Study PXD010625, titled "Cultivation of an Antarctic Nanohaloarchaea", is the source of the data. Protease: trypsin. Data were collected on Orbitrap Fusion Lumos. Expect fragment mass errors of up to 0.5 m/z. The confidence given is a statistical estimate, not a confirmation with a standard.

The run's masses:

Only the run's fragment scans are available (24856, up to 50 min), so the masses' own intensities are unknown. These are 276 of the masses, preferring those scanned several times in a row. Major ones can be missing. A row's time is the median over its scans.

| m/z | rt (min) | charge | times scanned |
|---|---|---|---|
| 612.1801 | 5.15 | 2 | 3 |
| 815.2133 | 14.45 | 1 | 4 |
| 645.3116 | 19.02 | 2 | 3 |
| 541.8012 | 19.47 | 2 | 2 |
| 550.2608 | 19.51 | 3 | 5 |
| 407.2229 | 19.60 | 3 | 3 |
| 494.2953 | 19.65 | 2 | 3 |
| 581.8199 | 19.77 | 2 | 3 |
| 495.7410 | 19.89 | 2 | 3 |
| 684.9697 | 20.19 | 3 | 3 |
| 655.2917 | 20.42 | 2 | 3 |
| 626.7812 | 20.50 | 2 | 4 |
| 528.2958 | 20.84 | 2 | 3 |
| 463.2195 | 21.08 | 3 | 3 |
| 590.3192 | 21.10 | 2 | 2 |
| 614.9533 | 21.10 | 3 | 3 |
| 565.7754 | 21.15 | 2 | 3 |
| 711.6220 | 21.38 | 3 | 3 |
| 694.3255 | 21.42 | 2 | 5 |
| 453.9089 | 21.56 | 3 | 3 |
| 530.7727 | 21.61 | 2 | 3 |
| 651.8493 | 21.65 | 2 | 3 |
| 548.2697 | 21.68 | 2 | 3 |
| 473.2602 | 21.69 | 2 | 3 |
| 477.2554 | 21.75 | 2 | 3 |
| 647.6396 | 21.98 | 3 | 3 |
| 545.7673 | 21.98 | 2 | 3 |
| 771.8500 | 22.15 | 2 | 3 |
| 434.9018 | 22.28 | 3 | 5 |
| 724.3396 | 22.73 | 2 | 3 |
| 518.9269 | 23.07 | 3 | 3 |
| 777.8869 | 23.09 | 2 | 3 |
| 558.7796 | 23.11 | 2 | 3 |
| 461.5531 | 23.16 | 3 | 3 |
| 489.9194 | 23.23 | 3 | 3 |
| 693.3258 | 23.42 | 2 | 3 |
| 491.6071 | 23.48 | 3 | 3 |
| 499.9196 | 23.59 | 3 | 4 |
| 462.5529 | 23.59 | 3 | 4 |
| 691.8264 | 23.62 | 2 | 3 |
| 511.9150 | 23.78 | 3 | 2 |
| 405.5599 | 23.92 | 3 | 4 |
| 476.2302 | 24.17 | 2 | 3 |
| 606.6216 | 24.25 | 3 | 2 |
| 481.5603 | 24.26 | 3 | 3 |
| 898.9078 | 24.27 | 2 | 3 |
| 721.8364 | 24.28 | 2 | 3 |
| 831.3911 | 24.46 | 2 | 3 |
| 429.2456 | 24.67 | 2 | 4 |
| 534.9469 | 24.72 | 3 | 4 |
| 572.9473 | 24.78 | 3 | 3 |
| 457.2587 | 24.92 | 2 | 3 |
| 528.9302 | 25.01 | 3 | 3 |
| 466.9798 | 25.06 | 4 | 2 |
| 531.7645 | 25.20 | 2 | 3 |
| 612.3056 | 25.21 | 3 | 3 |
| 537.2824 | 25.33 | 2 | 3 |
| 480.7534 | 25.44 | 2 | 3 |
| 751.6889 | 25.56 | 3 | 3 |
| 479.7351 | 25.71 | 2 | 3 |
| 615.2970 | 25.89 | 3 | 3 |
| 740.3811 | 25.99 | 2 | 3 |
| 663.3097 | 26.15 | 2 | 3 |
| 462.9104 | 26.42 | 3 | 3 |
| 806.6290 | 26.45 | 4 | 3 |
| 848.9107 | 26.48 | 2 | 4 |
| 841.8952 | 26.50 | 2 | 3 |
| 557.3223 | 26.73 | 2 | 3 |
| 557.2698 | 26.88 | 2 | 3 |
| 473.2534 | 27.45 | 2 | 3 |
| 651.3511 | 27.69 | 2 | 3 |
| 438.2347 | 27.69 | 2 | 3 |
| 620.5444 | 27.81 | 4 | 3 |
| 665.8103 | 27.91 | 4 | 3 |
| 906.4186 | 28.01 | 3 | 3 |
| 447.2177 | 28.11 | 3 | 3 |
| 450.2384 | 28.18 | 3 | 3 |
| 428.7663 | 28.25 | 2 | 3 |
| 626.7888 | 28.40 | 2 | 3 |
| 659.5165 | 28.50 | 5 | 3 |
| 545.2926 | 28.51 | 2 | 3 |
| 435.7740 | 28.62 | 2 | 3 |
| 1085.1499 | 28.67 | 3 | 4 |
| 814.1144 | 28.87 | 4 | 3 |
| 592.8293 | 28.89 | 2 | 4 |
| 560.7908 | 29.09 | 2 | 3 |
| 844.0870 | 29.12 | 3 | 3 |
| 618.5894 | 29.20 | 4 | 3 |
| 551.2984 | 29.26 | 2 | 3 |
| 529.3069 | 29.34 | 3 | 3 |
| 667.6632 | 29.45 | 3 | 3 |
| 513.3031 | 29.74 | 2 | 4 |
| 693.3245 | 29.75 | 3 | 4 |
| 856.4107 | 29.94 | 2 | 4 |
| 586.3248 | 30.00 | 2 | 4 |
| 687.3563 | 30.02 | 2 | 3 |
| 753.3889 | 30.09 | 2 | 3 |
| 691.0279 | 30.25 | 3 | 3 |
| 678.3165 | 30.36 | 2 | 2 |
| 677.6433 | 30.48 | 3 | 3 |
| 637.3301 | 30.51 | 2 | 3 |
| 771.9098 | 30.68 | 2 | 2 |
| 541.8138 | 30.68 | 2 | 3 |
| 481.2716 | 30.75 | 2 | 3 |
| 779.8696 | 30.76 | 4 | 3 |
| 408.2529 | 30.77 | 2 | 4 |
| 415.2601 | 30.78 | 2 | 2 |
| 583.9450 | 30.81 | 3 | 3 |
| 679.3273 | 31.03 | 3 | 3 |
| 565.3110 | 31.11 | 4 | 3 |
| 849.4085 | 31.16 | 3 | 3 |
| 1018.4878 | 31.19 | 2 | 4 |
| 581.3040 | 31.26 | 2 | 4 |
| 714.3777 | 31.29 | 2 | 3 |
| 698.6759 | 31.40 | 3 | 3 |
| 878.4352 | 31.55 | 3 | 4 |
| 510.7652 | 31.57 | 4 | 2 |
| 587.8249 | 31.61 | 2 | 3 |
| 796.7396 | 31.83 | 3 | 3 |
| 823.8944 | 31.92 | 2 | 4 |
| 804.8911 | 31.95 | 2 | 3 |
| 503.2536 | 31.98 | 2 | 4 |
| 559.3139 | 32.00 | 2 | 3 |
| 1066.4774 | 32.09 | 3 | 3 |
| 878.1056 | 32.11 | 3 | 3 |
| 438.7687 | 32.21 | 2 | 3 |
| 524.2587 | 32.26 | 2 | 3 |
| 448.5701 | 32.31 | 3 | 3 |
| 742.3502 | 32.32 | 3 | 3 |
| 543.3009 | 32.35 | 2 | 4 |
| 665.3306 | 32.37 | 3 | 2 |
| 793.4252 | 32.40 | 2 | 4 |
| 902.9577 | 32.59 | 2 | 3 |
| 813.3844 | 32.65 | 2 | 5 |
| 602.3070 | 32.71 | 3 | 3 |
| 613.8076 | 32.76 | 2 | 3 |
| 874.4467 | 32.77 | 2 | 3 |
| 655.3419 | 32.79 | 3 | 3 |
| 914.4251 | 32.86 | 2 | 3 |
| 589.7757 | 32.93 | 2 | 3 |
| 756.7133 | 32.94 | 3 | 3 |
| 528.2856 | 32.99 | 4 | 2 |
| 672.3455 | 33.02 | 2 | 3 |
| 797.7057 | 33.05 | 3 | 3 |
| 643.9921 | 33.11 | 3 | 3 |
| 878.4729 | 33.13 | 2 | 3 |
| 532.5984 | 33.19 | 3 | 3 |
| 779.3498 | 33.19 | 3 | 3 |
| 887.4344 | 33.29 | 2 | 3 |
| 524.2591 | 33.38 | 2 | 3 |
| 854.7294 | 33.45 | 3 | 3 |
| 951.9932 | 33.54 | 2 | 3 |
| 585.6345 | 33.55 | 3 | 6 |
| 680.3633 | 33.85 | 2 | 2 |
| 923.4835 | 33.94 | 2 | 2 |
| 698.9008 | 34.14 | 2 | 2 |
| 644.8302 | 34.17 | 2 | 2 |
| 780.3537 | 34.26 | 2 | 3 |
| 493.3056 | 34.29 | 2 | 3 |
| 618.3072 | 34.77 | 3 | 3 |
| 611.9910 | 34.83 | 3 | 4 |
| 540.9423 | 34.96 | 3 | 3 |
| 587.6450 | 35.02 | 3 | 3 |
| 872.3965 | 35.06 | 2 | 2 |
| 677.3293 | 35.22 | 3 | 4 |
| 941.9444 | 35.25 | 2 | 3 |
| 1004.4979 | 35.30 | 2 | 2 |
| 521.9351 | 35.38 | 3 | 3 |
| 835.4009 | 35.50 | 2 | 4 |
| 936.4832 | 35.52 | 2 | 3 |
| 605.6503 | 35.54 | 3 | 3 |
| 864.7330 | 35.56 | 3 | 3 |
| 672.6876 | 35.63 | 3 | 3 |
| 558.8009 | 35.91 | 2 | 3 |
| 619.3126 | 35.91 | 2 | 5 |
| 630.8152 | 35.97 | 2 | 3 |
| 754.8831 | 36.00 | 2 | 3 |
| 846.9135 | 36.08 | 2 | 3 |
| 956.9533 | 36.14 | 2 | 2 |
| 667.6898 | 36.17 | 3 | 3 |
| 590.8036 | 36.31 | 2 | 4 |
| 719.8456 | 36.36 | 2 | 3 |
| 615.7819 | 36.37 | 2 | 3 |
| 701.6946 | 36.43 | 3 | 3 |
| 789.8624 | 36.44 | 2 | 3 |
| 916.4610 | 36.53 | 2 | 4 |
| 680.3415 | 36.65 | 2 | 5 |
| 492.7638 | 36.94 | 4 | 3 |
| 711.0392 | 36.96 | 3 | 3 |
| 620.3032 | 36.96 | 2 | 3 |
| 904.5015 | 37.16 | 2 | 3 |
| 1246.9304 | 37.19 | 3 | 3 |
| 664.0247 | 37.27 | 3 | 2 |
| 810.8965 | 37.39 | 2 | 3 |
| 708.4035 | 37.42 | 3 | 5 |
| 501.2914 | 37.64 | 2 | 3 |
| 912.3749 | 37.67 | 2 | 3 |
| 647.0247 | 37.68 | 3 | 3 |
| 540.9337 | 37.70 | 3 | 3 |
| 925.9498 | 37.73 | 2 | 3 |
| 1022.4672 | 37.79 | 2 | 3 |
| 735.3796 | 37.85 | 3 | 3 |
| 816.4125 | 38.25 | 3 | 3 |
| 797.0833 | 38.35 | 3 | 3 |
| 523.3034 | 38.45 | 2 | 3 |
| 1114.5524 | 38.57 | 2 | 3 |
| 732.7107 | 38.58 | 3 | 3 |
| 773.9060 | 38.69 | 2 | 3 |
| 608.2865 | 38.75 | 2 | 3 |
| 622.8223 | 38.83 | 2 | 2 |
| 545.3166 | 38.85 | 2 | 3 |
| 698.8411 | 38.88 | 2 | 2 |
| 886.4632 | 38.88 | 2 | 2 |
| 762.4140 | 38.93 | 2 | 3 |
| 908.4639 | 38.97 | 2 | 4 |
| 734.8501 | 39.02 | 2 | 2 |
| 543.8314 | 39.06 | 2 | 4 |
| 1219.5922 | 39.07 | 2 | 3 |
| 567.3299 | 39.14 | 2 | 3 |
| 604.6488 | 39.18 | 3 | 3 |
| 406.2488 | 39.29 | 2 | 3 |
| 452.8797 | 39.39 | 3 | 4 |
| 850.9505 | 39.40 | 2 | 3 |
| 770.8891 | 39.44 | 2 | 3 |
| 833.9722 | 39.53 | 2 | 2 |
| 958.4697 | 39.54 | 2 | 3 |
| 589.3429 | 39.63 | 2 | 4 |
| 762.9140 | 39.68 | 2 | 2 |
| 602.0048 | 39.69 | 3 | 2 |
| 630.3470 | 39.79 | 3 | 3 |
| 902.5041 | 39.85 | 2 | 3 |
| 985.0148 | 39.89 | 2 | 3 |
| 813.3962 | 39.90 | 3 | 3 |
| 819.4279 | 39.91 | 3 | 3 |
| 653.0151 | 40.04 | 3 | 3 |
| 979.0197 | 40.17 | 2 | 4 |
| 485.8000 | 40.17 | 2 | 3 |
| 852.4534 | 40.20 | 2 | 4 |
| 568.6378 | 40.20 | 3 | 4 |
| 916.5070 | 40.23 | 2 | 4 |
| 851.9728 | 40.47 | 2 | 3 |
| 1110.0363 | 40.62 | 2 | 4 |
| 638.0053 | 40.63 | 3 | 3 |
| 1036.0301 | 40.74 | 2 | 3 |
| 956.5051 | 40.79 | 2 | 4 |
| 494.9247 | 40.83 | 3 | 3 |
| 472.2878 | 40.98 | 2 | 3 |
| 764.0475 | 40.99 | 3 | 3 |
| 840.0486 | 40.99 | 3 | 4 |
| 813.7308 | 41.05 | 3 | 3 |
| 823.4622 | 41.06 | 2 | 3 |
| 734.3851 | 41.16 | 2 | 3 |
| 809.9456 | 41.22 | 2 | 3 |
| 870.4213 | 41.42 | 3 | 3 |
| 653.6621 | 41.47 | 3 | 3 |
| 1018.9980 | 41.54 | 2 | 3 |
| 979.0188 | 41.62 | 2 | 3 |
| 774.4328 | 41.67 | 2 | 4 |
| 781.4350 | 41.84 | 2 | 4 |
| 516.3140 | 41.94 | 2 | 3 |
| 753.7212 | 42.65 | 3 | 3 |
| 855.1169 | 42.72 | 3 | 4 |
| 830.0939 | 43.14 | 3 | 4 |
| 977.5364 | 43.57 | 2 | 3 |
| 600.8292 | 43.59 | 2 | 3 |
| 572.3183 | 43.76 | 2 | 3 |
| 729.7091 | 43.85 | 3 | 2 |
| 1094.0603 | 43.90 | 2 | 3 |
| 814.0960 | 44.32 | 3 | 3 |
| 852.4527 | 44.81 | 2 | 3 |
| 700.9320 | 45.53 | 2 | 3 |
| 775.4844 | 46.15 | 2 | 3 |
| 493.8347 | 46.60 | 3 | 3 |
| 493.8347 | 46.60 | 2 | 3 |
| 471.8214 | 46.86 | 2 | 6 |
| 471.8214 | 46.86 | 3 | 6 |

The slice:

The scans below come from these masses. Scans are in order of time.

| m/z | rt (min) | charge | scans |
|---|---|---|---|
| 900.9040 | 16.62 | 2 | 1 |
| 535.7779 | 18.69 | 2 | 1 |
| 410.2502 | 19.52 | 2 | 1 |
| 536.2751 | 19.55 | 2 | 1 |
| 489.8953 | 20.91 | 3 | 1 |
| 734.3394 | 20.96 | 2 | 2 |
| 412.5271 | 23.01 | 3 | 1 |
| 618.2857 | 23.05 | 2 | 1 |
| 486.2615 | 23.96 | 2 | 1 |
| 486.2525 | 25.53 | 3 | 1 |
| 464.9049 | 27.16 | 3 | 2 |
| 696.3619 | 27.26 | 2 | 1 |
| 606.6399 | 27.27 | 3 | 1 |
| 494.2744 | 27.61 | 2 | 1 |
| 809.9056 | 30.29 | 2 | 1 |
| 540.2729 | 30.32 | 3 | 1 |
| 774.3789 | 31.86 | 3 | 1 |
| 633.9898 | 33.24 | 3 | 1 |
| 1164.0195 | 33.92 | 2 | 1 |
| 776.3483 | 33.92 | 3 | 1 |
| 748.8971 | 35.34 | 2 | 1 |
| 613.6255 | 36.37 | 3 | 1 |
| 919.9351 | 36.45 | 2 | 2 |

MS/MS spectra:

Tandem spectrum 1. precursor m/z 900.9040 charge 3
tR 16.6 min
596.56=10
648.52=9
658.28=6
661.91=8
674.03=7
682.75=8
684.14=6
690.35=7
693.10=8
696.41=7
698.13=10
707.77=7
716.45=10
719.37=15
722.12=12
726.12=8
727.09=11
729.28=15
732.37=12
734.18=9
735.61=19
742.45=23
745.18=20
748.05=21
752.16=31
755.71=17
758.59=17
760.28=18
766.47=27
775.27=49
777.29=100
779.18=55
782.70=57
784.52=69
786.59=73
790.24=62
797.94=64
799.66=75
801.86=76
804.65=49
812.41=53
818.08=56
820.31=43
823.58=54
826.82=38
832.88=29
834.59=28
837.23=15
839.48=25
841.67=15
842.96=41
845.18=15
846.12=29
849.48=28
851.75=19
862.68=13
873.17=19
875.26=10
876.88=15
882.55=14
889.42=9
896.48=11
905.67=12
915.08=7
Interpretation: no peptide assigned

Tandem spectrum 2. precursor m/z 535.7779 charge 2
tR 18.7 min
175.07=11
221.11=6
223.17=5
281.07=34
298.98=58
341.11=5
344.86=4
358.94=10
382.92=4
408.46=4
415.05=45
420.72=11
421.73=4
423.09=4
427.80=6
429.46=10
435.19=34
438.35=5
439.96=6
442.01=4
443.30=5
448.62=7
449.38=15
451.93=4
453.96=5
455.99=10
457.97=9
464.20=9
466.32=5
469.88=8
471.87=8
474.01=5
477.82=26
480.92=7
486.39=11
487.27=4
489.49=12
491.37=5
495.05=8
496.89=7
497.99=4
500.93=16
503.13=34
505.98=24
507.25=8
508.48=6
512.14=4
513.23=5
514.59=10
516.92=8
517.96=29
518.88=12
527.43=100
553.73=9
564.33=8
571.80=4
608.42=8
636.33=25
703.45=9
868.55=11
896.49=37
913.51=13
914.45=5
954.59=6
Interpretation: VGGHREPYR
Conf.: 99%
Other contenders: none in contention
Peaks accounted for: y1 (175.07), y3 (435.19), y4 (564.33), y6++ (429.46), y7++ (457.97), y8++ (486.39), b5 (507.25), b6 (636.33), b8 (896.49), y8-NH3 (954.59)

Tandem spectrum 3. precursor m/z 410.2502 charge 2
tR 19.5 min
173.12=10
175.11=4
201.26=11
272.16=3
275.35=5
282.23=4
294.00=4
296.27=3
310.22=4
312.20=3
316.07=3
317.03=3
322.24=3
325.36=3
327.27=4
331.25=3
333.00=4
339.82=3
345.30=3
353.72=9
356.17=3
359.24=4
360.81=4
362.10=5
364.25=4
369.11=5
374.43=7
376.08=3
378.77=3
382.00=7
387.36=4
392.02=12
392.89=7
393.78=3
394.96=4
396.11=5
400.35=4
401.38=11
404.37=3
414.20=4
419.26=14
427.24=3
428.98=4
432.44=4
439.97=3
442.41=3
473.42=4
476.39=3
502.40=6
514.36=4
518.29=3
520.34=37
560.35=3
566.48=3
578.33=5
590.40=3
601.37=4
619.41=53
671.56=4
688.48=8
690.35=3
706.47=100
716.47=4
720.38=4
Interpretation: ISVTGSKK
Conf.: 99%
Other contenders: none in contention
Peaks accounted for: y2 (275.35), y4 (419.26), y5 (520.34), y6 (619.41), y7 (706.47), y7++ (353.72), b2 (201.26), y6-H2O (601.37), y7-H2O (688.48), b3-H2O (282.23), a2 (173.12), a3 (272.16)

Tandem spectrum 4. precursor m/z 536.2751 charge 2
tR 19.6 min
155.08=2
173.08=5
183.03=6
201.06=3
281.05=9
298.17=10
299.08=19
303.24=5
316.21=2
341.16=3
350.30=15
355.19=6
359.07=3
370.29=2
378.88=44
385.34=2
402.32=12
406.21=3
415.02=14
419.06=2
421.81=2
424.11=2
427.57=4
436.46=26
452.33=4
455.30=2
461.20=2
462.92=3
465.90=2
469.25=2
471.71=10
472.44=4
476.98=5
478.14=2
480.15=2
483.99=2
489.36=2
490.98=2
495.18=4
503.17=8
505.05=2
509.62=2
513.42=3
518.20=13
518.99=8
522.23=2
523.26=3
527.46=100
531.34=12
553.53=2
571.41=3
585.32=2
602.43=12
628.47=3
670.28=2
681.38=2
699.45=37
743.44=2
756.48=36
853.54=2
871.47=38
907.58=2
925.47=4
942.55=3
Interpretation: EADGPAEVRK
Conf.: 99%
Other contenders: none in contention
Peaks accounted for: y2 (303.24), y3 (402.32), y4 (531.34), y5 (602.43), y6 (699.45), y6++ (350.30), y7 (756.48), y7++ (378.88), y8 (871.47), y8++ (436.46), y9 (942.55), y9++ (471.71), b2 (201.06), b3 (316.21), b7 (670.28), y4-H2O (513.42), y8-H2O (853.54), b2-H2O (183.03), b3-H2O (298.17), b3-NH3 (299.08), b4-H2O (355.19), b5-H2O (452.33), b6-H2O (523.26), b9-H2O (907.58), a2 (173.08), precursor-H2O++ (527.46)

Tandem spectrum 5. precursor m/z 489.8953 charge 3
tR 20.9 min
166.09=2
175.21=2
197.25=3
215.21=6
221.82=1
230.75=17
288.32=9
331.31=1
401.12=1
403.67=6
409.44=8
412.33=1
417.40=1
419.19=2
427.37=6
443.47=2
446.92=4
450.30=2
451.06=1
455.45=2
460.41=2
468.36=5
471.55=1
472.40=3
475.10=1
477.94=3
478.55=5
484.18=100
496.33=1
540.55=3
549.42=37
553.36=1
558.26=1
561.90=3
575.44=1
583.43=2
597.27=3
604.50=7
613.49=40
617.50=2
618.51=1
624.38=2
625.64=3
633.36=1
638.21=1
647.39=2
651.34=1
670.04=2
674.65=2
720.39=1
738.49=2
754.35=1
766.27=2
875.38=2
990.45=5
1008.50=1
Interpretation: EIKDEYDDERR
Conf.: 99%
Other contenders: none in contention
Peaks accounted for: y1 (175.21), y2++ (166.09), y4++ (288.32), y6++ (427.37), y8++ (549.42), y9++ (613.49), y9+++ (409.44), y10++ (670.04), b10++ (647.39), b4-H2O (468.36), b5-H2O (597.27), b8-H2O (990.45), a2 (215.21), y3++ or y5+++ (230.75), precursor-H2O+++ (484.18)

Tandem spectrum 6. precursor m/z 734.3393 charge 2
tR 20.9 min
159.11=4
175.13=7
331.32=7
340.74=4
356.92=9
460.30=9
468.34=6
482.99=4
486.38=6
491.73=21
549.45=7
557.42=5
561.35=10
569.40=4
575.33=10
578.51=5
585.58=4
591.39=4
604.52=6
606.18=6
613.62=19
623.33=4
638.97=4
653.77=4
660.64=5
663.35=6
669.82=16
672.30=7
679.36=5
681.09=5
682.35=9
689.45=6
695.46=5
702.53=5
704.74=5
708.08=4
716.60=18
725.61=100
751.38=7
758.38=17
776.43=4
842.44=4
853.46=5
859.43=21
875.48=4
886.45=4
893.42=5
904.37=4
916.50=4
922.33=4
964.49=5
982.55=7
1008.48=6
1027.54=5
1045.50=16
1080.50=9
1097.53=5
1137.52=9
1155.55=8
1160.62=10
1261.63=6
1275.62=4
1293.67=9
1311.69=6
Same neutral mass as scan 5, at another charge and at about the same time. Shared peaks include that scan's y1, y8++, y9++ and y10++.
Interpretation: EIKDEYDDERR
Conf.: 99%
Other contenders: none in contention
Peaks accounted for: y1 (175.13), y2 (331.32), y3 (460.30), y4 (575.33), y6 (853.46), y7 (982.55), y7++ (491.73), y8 (1097.53), y8++ (549.45), y9++ (613.62), y10++ (669.82), b4 (486.38), b7 (893.42), b8 (1008.48), b9 (1137.52), b10 (1293.67), y4-H2O (557.42), y5-H2O (672.30), y7-H2O (964.49), y8-NH3 (1080.50), b4-H2O (468.34), b7-H2O (875.48), b10-H2O (1275.62), precursor-H2O++ (725.61)

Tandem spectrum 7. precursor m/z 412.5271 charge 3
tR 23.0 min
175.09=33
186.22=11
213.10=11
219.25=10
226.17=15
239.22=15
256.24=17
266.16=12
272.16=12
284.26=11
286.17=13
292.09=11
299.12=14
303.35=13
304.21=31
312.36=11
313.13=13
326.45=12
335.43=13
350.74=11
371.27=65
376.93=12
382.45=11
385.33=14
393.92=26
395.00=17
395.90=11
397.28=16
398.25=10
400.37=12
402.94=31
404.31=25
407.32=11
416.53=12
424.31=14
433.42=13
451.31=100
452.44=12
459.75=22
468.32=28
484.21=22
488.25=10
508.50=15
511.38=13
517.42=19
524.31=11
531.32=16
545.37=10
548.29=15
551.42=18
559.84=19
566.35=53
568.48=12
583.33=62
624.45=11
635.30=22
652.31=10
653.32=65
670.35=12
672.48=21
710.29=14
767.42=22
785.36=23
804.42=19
Interpretation: VRDPDSDFER
Conf.: 99%
Other contenders: none in contention
Peaks accounted for: y1 (175.09), y2 (304.21), y3 (451.31), y4 (566.35), y5 (653.32), y7++ (433.42), b2 (256.24), b3 (371.27), b3++ (186.22), b4 (468.32), b5 (583.33), b6 (670.35), b7 (785.36), b9++ (531.32), y2-H2O (286.17), y4-H2O (548.29), b2-NH3 (239.22), b7-H2O (767.42), y3 M+1 (452.44)

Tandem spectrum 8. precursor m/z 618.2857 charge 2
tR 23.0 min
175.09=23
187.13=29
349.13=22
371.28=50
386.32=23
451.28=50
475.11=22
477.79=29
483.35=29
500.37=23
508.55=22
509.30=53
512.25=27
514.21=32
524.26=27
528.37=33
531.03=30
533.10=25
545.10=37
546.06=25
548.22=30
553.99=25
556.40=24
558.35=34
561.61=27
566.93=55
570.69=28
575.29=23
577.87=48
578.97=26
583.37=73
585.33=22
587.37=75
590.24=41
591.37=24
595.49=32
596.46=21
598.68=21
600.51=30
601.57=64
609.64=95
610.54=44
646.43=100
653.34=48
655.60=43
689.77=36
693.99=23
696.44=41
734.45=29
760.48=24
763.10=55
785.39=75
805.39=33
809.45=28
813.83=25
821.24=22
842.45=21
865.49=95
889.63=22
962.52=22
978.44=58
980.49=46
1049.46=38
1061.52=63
Same neutral mass as scan 7, at another charge and at about the same time. Recurring here: scan 7's b3, b5, b7, y1, y3 and y5.
Interpretation: VRDPDSDFER
Conf.: 98%
Other contenders: none in contention
Peaks accounted for: y1 (175.09), y3 (451.28), y5 (653.34), y7 (865.49), y8 (980.49), b3 (371.28), b5 (583.37), b7 (785.39), b9 (1061.52), precursor-H2O++ (609.64)

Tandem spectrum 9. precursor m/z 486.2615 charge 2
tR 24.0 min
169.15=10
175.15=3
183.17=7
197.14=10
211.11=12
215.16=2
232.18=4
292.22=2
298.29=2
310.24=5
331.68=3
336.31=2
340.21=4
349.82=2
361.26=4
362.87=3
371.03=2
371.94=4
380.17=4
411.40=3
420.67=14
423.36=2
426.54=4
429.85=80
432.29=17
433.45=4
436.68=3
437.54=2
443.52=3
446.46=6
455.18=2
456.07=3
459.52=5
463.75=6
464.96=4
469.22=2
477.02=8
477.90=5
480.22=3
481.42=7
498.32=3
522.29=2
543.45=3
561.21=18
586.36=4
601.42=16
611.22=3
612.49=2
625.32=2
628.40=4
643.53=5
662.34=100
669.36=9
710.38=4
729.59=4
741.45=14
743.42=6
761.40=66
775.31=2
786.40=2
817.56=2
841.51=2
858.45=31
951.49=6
Interpretation: LPVTEAEGR
Conf.: 99%
Other contenders: none in contention
Peaks accounted for: y1 (175.15), y2 (232.18), y3 (361.26), y4 (432.29), y5 (561.21), y6 (662.34), y6++ (331.68), y7 (761.40), y8 (858.45), y8++ (429.85), b2 (211.11), b3 (310.24), b4 (411.40), y2-NH3 (215.16), y7-H2O (743.42), y8-NH3 (841.51), y8-H2O++ (420.67), b3-H2O (292.22), b5-H2O (522.29), a2 (183.17), precursor-H2O++ (477.02), y4 M+1 (433.45)

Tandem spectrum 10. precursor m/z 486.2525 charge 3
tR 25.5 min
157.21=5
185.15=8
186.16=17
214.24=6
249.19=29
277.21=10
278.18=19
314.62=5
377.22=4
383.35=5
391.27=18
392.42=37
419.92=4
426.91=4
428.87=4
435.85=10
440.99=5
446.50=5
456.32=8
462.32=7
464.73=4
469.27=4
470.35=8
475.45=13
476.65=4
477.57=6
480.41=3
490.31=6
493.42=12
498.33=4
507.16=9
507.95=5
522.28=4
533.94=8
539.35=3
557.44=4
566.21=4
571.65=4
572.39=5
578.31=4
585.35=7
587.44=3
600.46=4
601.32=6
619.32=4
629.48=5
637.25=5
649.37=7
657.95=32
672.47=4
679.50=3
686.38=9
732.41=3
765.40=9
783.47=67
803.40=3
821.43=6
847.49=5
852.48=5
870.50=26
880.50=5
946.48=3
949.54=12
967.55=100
Interpretation: LYNVPSPTEHTAK
Conf.: 99%
Other contenders: none in contention
Peaks accounted for: y4 (456.32), y5 (585.35), y6 (686.38), y7 (783.47), y7++ (392.42), y8 (870.50), y8++ (435.85), y9 (967.55), y10++ (533.94), y12++ (672.47), b2 (277.21), b3 (391.27), b4 (490.31), b5 (587.44), y7-H2O (765.40), y8-H2O (852.48), y9-H2O (949.54), y9-H2O++ (475.45), a2 (249.19)

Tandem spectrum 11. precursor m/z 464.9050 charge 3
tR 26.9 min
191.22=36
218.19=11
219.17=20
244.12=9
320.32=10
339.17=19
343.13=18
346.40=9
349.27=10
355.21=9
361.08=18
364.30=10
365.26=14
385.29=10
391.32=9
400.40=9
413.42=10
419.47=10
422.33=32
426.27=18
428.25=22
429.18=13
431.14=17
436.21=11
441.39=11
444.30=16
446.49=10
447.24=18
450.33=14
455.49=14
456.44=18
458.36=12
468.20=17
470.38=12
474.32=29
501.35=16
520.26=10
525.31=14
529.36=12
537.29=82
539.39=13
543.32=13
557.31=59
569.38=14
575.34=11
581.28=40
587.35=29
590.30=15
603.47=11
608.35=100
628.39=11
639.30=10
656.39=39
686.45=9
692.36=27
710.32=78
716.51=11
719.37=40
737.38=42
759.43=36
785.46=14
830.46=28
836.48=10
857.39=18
Interpretation: DKAIEVEAN(deam)GFAK
Conf.: 98%
Other contenders: none in contention
Peaks accounted for: y2 (218.19), y3 (365.26), y4 (422.33), y5 (537.29), y6 (608.35), y7 (737.38), y8 (836.48), y11++ (575.34), b2 (244.12), b4 (428.25), b5 (557.31), b6 (656.39), b7 (785.46), y5-NH3 (520.26), a5 (529.36)

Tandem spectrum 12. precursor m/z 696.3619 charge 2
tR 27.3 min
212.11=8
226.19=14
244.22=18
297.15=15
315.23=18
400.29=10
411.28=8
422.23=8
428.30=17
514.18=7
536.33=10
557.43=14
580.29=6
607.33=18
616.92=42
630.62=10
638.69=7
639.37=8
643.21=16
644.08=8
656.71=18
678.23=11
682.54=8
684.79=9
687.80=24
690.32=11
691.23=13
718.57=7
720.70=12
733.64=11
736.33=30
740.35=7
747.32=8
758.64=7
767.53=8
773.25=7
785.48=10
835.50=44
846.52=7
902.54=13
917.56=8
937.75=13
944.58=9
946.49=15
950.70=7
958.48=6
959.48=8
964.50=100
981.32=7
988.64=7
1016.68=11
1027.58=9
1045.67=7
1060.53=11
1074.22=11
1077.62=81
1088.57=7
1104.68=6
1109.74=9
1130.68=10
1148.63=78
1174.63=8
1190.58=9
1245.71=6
Relative to scan 11, this peptide measures about 0.98 Da lighter. Shared peaks include that scan's b2, b4, b5, b7 and y4.
Interpretation: DKAIEVEANGFAK
Conf.: 99%
Other contenders: none in contention
Peaks accounted for: y4 (422.23), y5 (536.33), y6 (607.33), y7 (736.33), y8 (835.50), y9 (964.50), y10 (1077.62), y11 (1148.63), b2 (244.22), b3 (315.23), b4 (428.30), b5 (557.43), b7 (785.48), b10 (1027.58), b11 (1174.63), b12 (1245.71), y9-H2O (946.49), y11-H2O (1130.68), b2-H2O (226.19), b3-H2O (297.15), b4-NH3 (411.28), b6-NH3 (639.37), b7-H2O (767.53), a4 (400.29)

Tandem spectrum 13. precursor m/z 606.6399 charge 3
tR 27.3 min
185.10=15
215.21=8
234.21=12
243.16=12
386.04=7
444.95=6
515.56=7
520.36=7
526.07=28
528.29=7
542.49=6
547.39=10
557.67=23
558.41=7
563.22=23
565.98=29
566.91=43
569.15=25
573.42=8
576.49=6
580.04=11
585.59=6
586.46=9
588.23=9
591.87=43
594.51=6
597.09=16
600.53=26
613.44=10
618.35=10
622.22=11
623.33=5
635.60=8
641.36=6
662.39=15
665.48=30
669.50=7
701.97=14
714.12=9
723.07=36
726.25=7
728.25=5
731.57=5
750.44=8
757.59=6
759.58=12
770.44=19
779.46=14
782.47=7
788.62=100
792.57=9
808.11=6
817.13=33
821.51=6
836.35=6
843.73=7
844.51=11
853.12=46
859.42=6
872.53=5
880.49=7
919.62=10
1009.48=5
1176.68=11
Interpretation: IEMDSKPESLDRLER
Conf.: 99%
Other contenders: none in contention
Peaks accounted for: y4 (573.42), y7++ (444.95), y10++ (622.22), y11++ (665.48), y12++ (723.07), y13++ (788.62), y13+++ (526.07), y14++ (853.12), y14+++ (569.15), b2 (243.16), b10++ (565.98), y13-H2O++ (779.46), a2 (215.21)

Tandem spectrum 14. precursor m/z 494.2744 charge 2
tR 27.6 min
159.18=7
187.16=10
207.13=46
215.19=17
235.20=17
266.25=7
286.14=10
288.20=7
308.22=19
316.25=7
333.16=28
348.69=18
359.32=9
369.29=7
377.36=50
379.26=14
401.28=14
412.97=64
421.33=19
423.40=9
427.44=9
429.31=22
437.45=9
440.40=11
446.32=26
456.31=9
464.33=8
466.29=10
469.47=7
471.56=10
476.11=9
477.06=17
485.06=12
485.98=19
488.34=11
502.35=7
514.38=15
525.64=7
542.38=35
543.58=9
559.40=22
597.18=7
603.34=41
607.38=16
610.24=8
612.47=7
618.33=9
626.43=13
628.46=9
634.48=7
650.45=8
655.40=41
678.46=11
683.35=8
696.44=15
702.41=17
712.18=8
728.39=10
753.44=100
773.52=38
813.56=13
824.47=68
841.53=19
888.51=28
Interpretation: YAGHIIWK
Conf.: 99%
Other contenders: none in contention
Peaks accounted for: y2 (333.16), y3 (446.32), y4 (559.40), y5 (696.44), y6 (753.44), y6++ (377.36), y7 (824.47), y7++ (412.97), b2 (235.20), b5 (542.38), b6 (655.40), b7 (841.53), y2-NH3 (316.25), a2 (207.13), b4 or y3-NH3 (429.31), W immonium (159.18), b5 M+1 (543.58)

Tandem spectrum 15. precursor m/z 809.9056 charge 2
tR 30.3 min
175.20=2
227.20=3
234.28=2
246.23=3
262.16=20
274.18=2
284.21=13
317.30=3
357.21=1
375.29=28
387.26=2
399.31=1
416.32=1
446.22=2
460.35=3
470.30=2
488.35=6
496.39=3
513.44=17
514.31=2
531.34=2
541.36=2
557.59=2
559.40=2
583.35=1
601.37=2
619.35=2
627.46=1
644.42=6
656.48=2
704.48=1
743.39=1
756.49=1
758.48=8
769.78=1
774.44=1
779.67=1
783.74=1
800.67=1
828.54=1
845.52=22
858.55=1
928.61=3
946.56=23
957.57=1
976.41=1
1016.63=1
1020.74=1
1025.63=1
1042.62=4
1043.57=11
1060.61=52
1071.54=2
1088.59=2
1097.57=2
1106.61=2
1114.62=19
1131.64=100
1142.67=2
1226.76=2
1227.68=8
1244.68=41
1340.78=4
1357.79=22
Interpretation: TC(cam)LIANTSNMPVAAR
Conf.: 99%
Other contenders: none in contention
Peaks accounted for: y1 (175.20), y2 (246.23), y3 (317.30), y4 (416.32), y5 (513.44), y6 (644.42), y7 (758.48), y8 (845.52), y9 (946.56), y10 (1060.61), y11 (1131.64), y12 (1244.68), y13 (1357.79), b2 (262.16), b3 (375.29), b4 (488.35), b5 (559.40), b7 (774.44), b10 (1106.61), y5-NH3 (496.39), y9-H2O (928.61), y10-H2O (1042.62), y10-NH3 (1043.57), y11-NH3 (1114.62), y12-NH3 (1227.68), y13-NH3 (1340.78), b5-H2O (541.36), a4 (460.35), y5 M+1 (514.31)

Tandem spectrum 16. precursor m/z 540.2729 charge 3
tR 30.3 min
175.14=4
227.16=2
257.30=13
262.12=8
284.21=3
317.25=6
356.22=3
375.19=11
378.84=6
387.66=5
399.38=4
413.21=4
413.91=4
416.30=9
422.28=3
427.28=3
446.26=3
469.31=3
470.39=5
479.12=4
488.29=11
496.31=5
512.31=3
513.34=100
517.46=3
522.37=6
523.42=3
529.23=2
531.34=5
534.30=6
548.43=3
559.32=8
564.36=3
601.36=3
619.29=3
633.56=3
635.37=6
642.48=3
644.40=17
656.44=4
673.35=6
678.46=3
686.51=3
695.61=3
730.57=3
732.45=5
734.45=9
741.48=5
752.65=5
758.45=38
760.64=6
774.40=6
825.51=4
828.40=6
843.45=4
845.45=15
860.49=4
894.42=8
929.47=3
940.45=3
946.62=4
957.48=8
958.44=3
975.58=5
The same neutral mass as scan 15, at another charge and at about the same time. The peaks in common include that scan's b7, y1, y3, y4, y5, y6, y7 and y8.
Interpretation: TC(cam)LIANTSNMPVAAR
Conf.: 99%
Other contenders: none in contention
Peaks accounted for: y1 (175.14), y3 (317.25), y4 (416.30), y5 (513.34), y5++ (257.30), y6 (644.40), y7 (758.45), y8 (845.45), b2 (262.12), b3 (375.19), b4 (488.29), b5 (559.32), b6 (673.35), b7 (774.40), b9 (975.58), y5-NH3 (496.31), b8-H2O (843.45), b9-H2O (957.48)

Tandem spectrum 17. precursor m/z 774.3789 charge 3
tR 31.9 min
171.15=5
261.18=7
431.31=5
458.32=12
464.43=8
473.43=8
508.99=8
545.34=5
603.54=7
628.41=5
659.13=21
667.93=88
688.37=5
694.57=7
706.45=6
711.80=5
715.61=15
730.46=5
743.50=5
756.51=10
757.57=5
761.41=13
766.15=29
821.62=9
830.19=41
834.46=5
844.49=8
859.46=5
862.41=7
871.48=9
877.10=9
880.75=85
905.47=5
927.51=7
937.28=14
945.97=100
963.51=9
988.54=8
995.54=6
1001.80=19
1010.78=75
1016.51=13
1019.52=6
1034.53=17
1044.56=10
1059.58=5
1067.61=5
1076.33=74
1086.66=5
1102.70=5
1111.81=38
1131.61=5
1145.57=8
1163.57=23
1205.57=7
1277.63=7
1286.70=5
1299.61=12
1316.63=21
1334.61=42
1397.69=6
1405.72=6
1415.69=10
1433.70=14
Interpretation: VAMEMTQTLNVTERNVEEAR
Conf.: 99%
Other contenders: none in contention
Peaks accounted for: y11 (1316.63), y11++ (659.13), y12++ (715.61), y13++ (766.15), y14++ (830.19), y15++ (880.75), y16++ (945.97), y17++ (1010.78), y18++ (1076.33), y19++ (1111.81), b2 (171.15), b4 (431.31), y9-NH3 (1086.66), y11-NH3 (1299.61), y12-H2O++ (706.45), y15-H2O++ (871.48), b9-NH3 (988.54), y16-H2O++ or y16-NH3++ (937.28)

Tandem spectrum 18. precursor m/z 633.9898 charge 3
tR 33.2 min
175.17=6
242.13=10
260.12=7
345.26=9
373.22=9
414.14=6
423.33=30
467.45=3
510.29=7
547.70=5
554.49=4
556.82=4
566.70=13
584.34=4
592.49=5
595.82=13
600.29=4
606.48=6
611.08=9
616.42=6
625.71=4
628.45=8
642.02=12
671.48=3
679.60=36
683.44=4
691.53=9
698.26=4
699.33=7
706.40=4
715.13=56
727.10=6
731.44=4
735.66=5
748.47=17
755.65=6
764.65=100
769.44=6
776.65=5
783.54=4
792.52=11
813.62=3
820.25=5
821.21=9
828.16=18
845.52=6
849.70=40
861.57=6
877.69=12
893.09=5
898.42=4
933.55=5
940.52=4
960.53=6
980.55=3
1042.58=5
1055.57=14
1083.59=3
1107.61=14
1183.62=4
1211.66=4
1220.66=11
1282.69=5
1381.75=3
Interpretation: DSGIVAHLFDERNEAVK
Conf.: 99%
Other contenders: none in contention
Peaks accounted for: y7 (845.52), y7++ (423.33), y8 (960.53), y9 (1107.61), y9++ (554.49), y10 (1220.66), y10++ (611.08), y11++ (679.60), y12++ (715.13), y13++ (764.65), y14++ (821.21), y15++ (849.70), y15+++ (566.70), y16++ (893.09), y16+++ (595.82), b3 (260.12), b4 (373.22), b9 (940.52), b10 (1055.57), b14++ (792.52), b15++ (828.16), b16++ (877.69), b3-H2O (242.13), b14-H2O++ (783.54), a2 (175.17), a4 (345.26), precursor-H2O+++ (628.45)

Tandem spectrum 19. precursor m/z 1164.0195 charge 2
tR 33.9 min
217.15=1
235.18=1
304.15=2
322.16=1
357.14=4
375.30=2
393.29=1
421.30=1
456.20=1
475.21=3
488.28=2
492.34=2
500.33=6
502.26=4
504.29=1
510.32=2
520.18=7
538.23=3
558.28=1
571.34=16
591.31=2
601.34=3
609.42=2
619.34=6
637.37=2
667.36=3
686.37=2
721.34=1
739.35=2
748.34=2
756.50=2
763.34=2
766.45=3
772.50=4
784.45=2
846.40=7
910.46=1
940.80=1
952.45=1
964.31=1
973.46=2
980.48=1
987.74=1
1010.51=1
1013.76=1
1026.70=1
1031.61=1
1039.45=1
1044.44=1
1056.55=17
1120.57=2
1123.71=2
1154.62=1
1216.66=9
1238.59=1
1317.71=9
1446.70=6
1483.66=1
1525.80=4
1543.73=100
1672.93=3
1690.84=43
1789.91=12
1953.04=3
Interpretation: SEGTYVFPETC(cam)PIC(cam)DAPVER
Conf.: 99%
Other contenders: none in contention
Peaks accounted for: y2 (304.15), y4 (500.33), y5 (571.34), y6 (686.37), y7 (846.40), y9 (1056.55), y10 (1216.66), y11 (1317.71), y12 (1446.70), y13 (1543.73), y13++ (772.50), y14 (1690.84), y15 (1789.91), y16 (1953.04), b2 (217.15), b4 (375.30), b5 (538.23), b6 (637.37), b7 (784.45), b9 (1010.51), y13-H2O (1525.80), y14-H2O (1672.93), b4-H2O (357.14), b5-H2O (520.18), b6-H2O (619.34), b7-H2O (766.45), a5 (510.32), a6 (609.42)

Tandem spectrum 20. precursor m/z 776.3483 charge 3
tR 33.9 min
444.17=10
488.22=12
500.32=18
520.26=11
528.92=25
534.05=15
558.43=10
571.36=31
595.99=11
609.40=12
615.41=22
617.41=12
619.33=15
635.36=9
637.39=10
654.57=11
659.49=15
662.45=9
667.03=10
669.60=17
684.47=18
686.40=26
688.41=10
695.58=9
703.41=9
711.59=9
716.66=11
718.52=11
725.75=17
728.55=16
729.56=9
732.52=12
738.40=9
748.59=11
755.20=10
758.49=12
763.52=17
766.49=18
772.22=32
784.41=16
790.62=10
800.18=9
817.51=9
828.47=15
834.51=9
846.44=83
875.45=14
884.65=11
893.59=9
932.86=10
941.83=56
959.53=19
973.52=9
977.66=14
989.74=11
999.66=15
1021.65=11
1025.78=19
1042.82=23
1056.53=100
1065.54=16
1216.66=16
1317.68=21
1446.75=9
Same neutral mass as scan 19, in a different charge state and at about the same time. The peaks in common include scan 19's y5, y6, y7, y9, y10, y11, y12 and y13++.
Interpretation: SEGTYVFPETC(cam)PIC(cam)DAPVER
Conf.: 99%
Other contenders: none in contention
Peaks accounted for: y4 (500.32), y5 (571.36), y6 (686.40), y7 (846.44), y8 (959.53), y9 (1056.53), y9++ (528.92), y10 (1216.66), y11 (1317.68), y11++ (659.49), y12 (1446.75), y13++ (772.22), b6 (637.39), b7 (784.41), y7-H2O (828.47), b5-H2O (520.26), b6-H2O (619.33), b13-H2O++ (732.52)

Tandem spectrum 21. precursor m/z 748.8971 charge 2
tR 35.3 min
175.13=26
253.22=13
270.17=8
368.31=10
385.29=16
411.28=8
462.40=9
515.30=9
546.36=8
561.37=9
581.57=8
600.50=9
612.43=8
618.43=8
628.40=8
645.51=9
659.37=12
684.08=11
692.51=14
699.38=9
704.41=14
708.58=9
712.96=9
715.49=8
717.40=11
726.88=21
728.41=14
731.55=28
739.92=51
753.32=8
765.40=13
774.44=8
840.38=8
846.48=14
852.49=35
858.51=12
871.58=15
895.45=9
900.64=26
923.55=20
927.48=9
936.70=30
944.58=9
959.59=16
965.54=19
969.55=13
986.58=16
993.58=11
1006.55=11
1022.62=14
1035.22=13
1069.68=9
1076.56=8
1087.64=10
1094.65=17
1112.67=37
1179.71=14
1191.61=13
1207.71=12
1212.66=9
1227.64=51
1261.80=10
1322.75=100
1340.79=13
Interpretation: LRDFLSGFGTIDR
Conf.: 99%
Other contenders: none in contention
Peaks accounted for: y1 (175.13), y5 (561.37), y7 (765.40), y8 (852.49), y9 (965.54), y10 (1112.67), y11 (1227.64), y12++ (692.51), b2 (270.17), b3 (385.29), b5 (645.51), b8 (936.70), b9 (993.58), b10 (1094.65), b11 (1207.71), b12 (1322.75), b2-NH3 (253.22), b3-NH3 (368.31), b4-NH3 (515.30), b5-NH3 (628.40), b6-NH3 (715.49), b10-H2O (1076.56), a11 (1179.71), precursor-H2O++ (739.92)

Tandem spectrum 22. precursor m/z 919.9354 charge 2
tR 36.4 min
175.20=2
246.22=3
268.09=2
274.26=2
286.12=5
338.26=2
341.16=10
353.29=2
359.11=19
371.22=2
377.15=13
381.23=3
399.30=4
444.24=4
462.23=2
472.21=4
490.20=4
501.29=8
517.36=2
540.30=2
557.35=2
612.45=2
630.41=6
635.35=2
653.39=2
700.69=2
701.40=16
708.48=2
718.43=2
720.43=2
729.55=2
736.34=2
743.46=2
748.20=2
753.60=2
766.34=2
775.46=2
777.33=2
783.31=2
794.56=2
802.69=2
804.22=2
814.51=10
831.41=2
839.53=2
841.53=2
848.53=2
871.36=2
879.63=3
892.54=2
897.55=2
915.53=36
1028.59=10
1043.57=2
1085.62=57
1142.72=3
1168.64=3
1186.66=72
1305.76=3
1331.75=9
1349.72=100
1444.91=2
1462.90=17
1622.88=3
Interpretation: ESC(cam)IYTGITIAEYYR
Conf.: 99%
Other contenders: none in contention
Peaks accounted for: y1 (175.20), y2 (338.26), y3 (501.29), y4 (630.41), y5 (701.40), y6 (814.51), y7 (915.53), y8 (1028.59), y9 (1085.62), y10 (1186.66), y11 (1349.72), y12 (1462.90), y13 (1622.88), b3 (377.15), b4 (490.20), y7-H2O (897.55), y10-H2O (1168.64), y11-H2O (1331.75), y12-H2O (1444.91), b3-H2O (359.11), b4-H2O (472.21), b5-H2O (635.35), b6-H2O (736.34)

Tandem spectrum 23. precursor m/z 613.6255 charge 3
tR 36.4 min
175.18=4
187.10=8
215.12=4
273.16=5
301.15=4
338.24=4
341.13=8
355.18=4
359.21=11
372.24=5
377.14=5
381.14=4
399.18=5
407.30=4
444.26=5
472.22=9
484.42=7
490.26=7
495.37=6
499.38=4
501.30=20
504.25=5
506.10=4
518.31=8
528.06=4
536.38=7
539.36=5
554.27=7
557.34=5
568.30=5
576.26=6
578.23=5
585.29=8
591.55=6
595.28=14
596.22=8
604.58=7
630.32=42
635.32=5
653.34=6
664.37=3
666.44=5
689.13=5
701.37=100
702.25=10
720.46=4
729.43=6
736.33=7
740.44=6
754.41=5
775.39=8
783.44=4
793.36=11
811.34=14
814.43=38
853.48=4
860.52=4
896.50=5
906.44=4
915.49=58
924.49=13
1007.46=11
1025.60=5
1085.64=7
Same neutral mass as scan 22, at another charge and at about the same time. Recurring here: that scan's y1, y2, y3, y4, y5, y6, y7 and y9.
Interpretation: ESC(cam)IYTGITIAEYYR
Conf.: 99%
Other contenders: none in contention
Peaks accounted for: y1 (175.18), y2 (338.24), y3 (501.30), y4 (630.32), y5 (701.37), y6 (814.43), y7 (915.49), y9 (1085.64), b3 (377.14), b4 (490.26), b5 (653.34), b6 (754.41), b7 (811.34), b8 (924.49), b9 (1025.60), b3-H2O (359.21), b4-H2O (472.22), b5-H2O (635.32), b6-H2O (736.33), b7-H2O (793.36), b8-H2O (906.44), b9-H2O (1007.46), y5 M+1 (702.25)

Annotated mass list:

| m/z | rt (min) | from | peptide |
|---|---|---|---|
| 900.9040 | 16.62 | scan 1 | not assigned |
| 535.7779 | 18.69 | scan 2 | VGGHREPYR |
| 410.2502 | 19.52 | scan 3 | ISVTGSKK |
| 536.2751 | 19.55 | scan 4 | EADGPAEVRK |
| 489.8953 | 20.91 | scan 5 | EIKDEYDDERR |
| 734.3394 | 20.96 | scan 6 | EIKDEYDDERR |
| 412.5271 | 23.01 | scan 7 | VRDPDSDFER |
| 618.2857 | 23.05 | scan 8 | VRDPDSDFER |
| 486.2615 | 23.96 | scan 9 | LPVTEAEGR |
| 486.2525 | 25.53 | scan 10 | LYNVPSPTEHTAK |
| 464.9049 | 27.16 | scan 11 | DKAIEVEAN(deam)GFAK |
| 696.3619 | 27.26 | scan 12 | DKAIEVEANGFAK |
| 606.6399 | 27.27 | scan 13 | IEMDSKPESLDRLER |
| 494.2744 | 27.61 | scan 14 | YAGHIIWK |
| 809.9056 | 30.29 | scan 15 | TC(cam)LIANTSNMPVAAR |
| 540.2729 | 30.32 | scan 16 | TC(cam)LIANTSNMPVAAR |
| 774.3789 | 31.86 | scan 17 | VAMEMTQTLNVTERNVEEAR |
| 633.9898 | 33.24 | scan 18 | DSGIVAHLFDERNEAVK |
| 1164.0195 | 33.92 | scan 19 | SEGTYVFPETC(cam)PIC(cam)DAPVER |
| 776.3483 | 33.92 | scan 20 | SEGTYVFPETC(cam)PIC(cam)DAPVER |
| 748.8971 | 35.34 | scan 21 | LRDFLSGFGTIDR |
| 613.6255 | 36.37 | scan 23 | ESC(cam)IYTGITIAEYYR |
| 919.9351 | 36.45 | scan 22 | ESC(cam)IYTGITIAEYYR |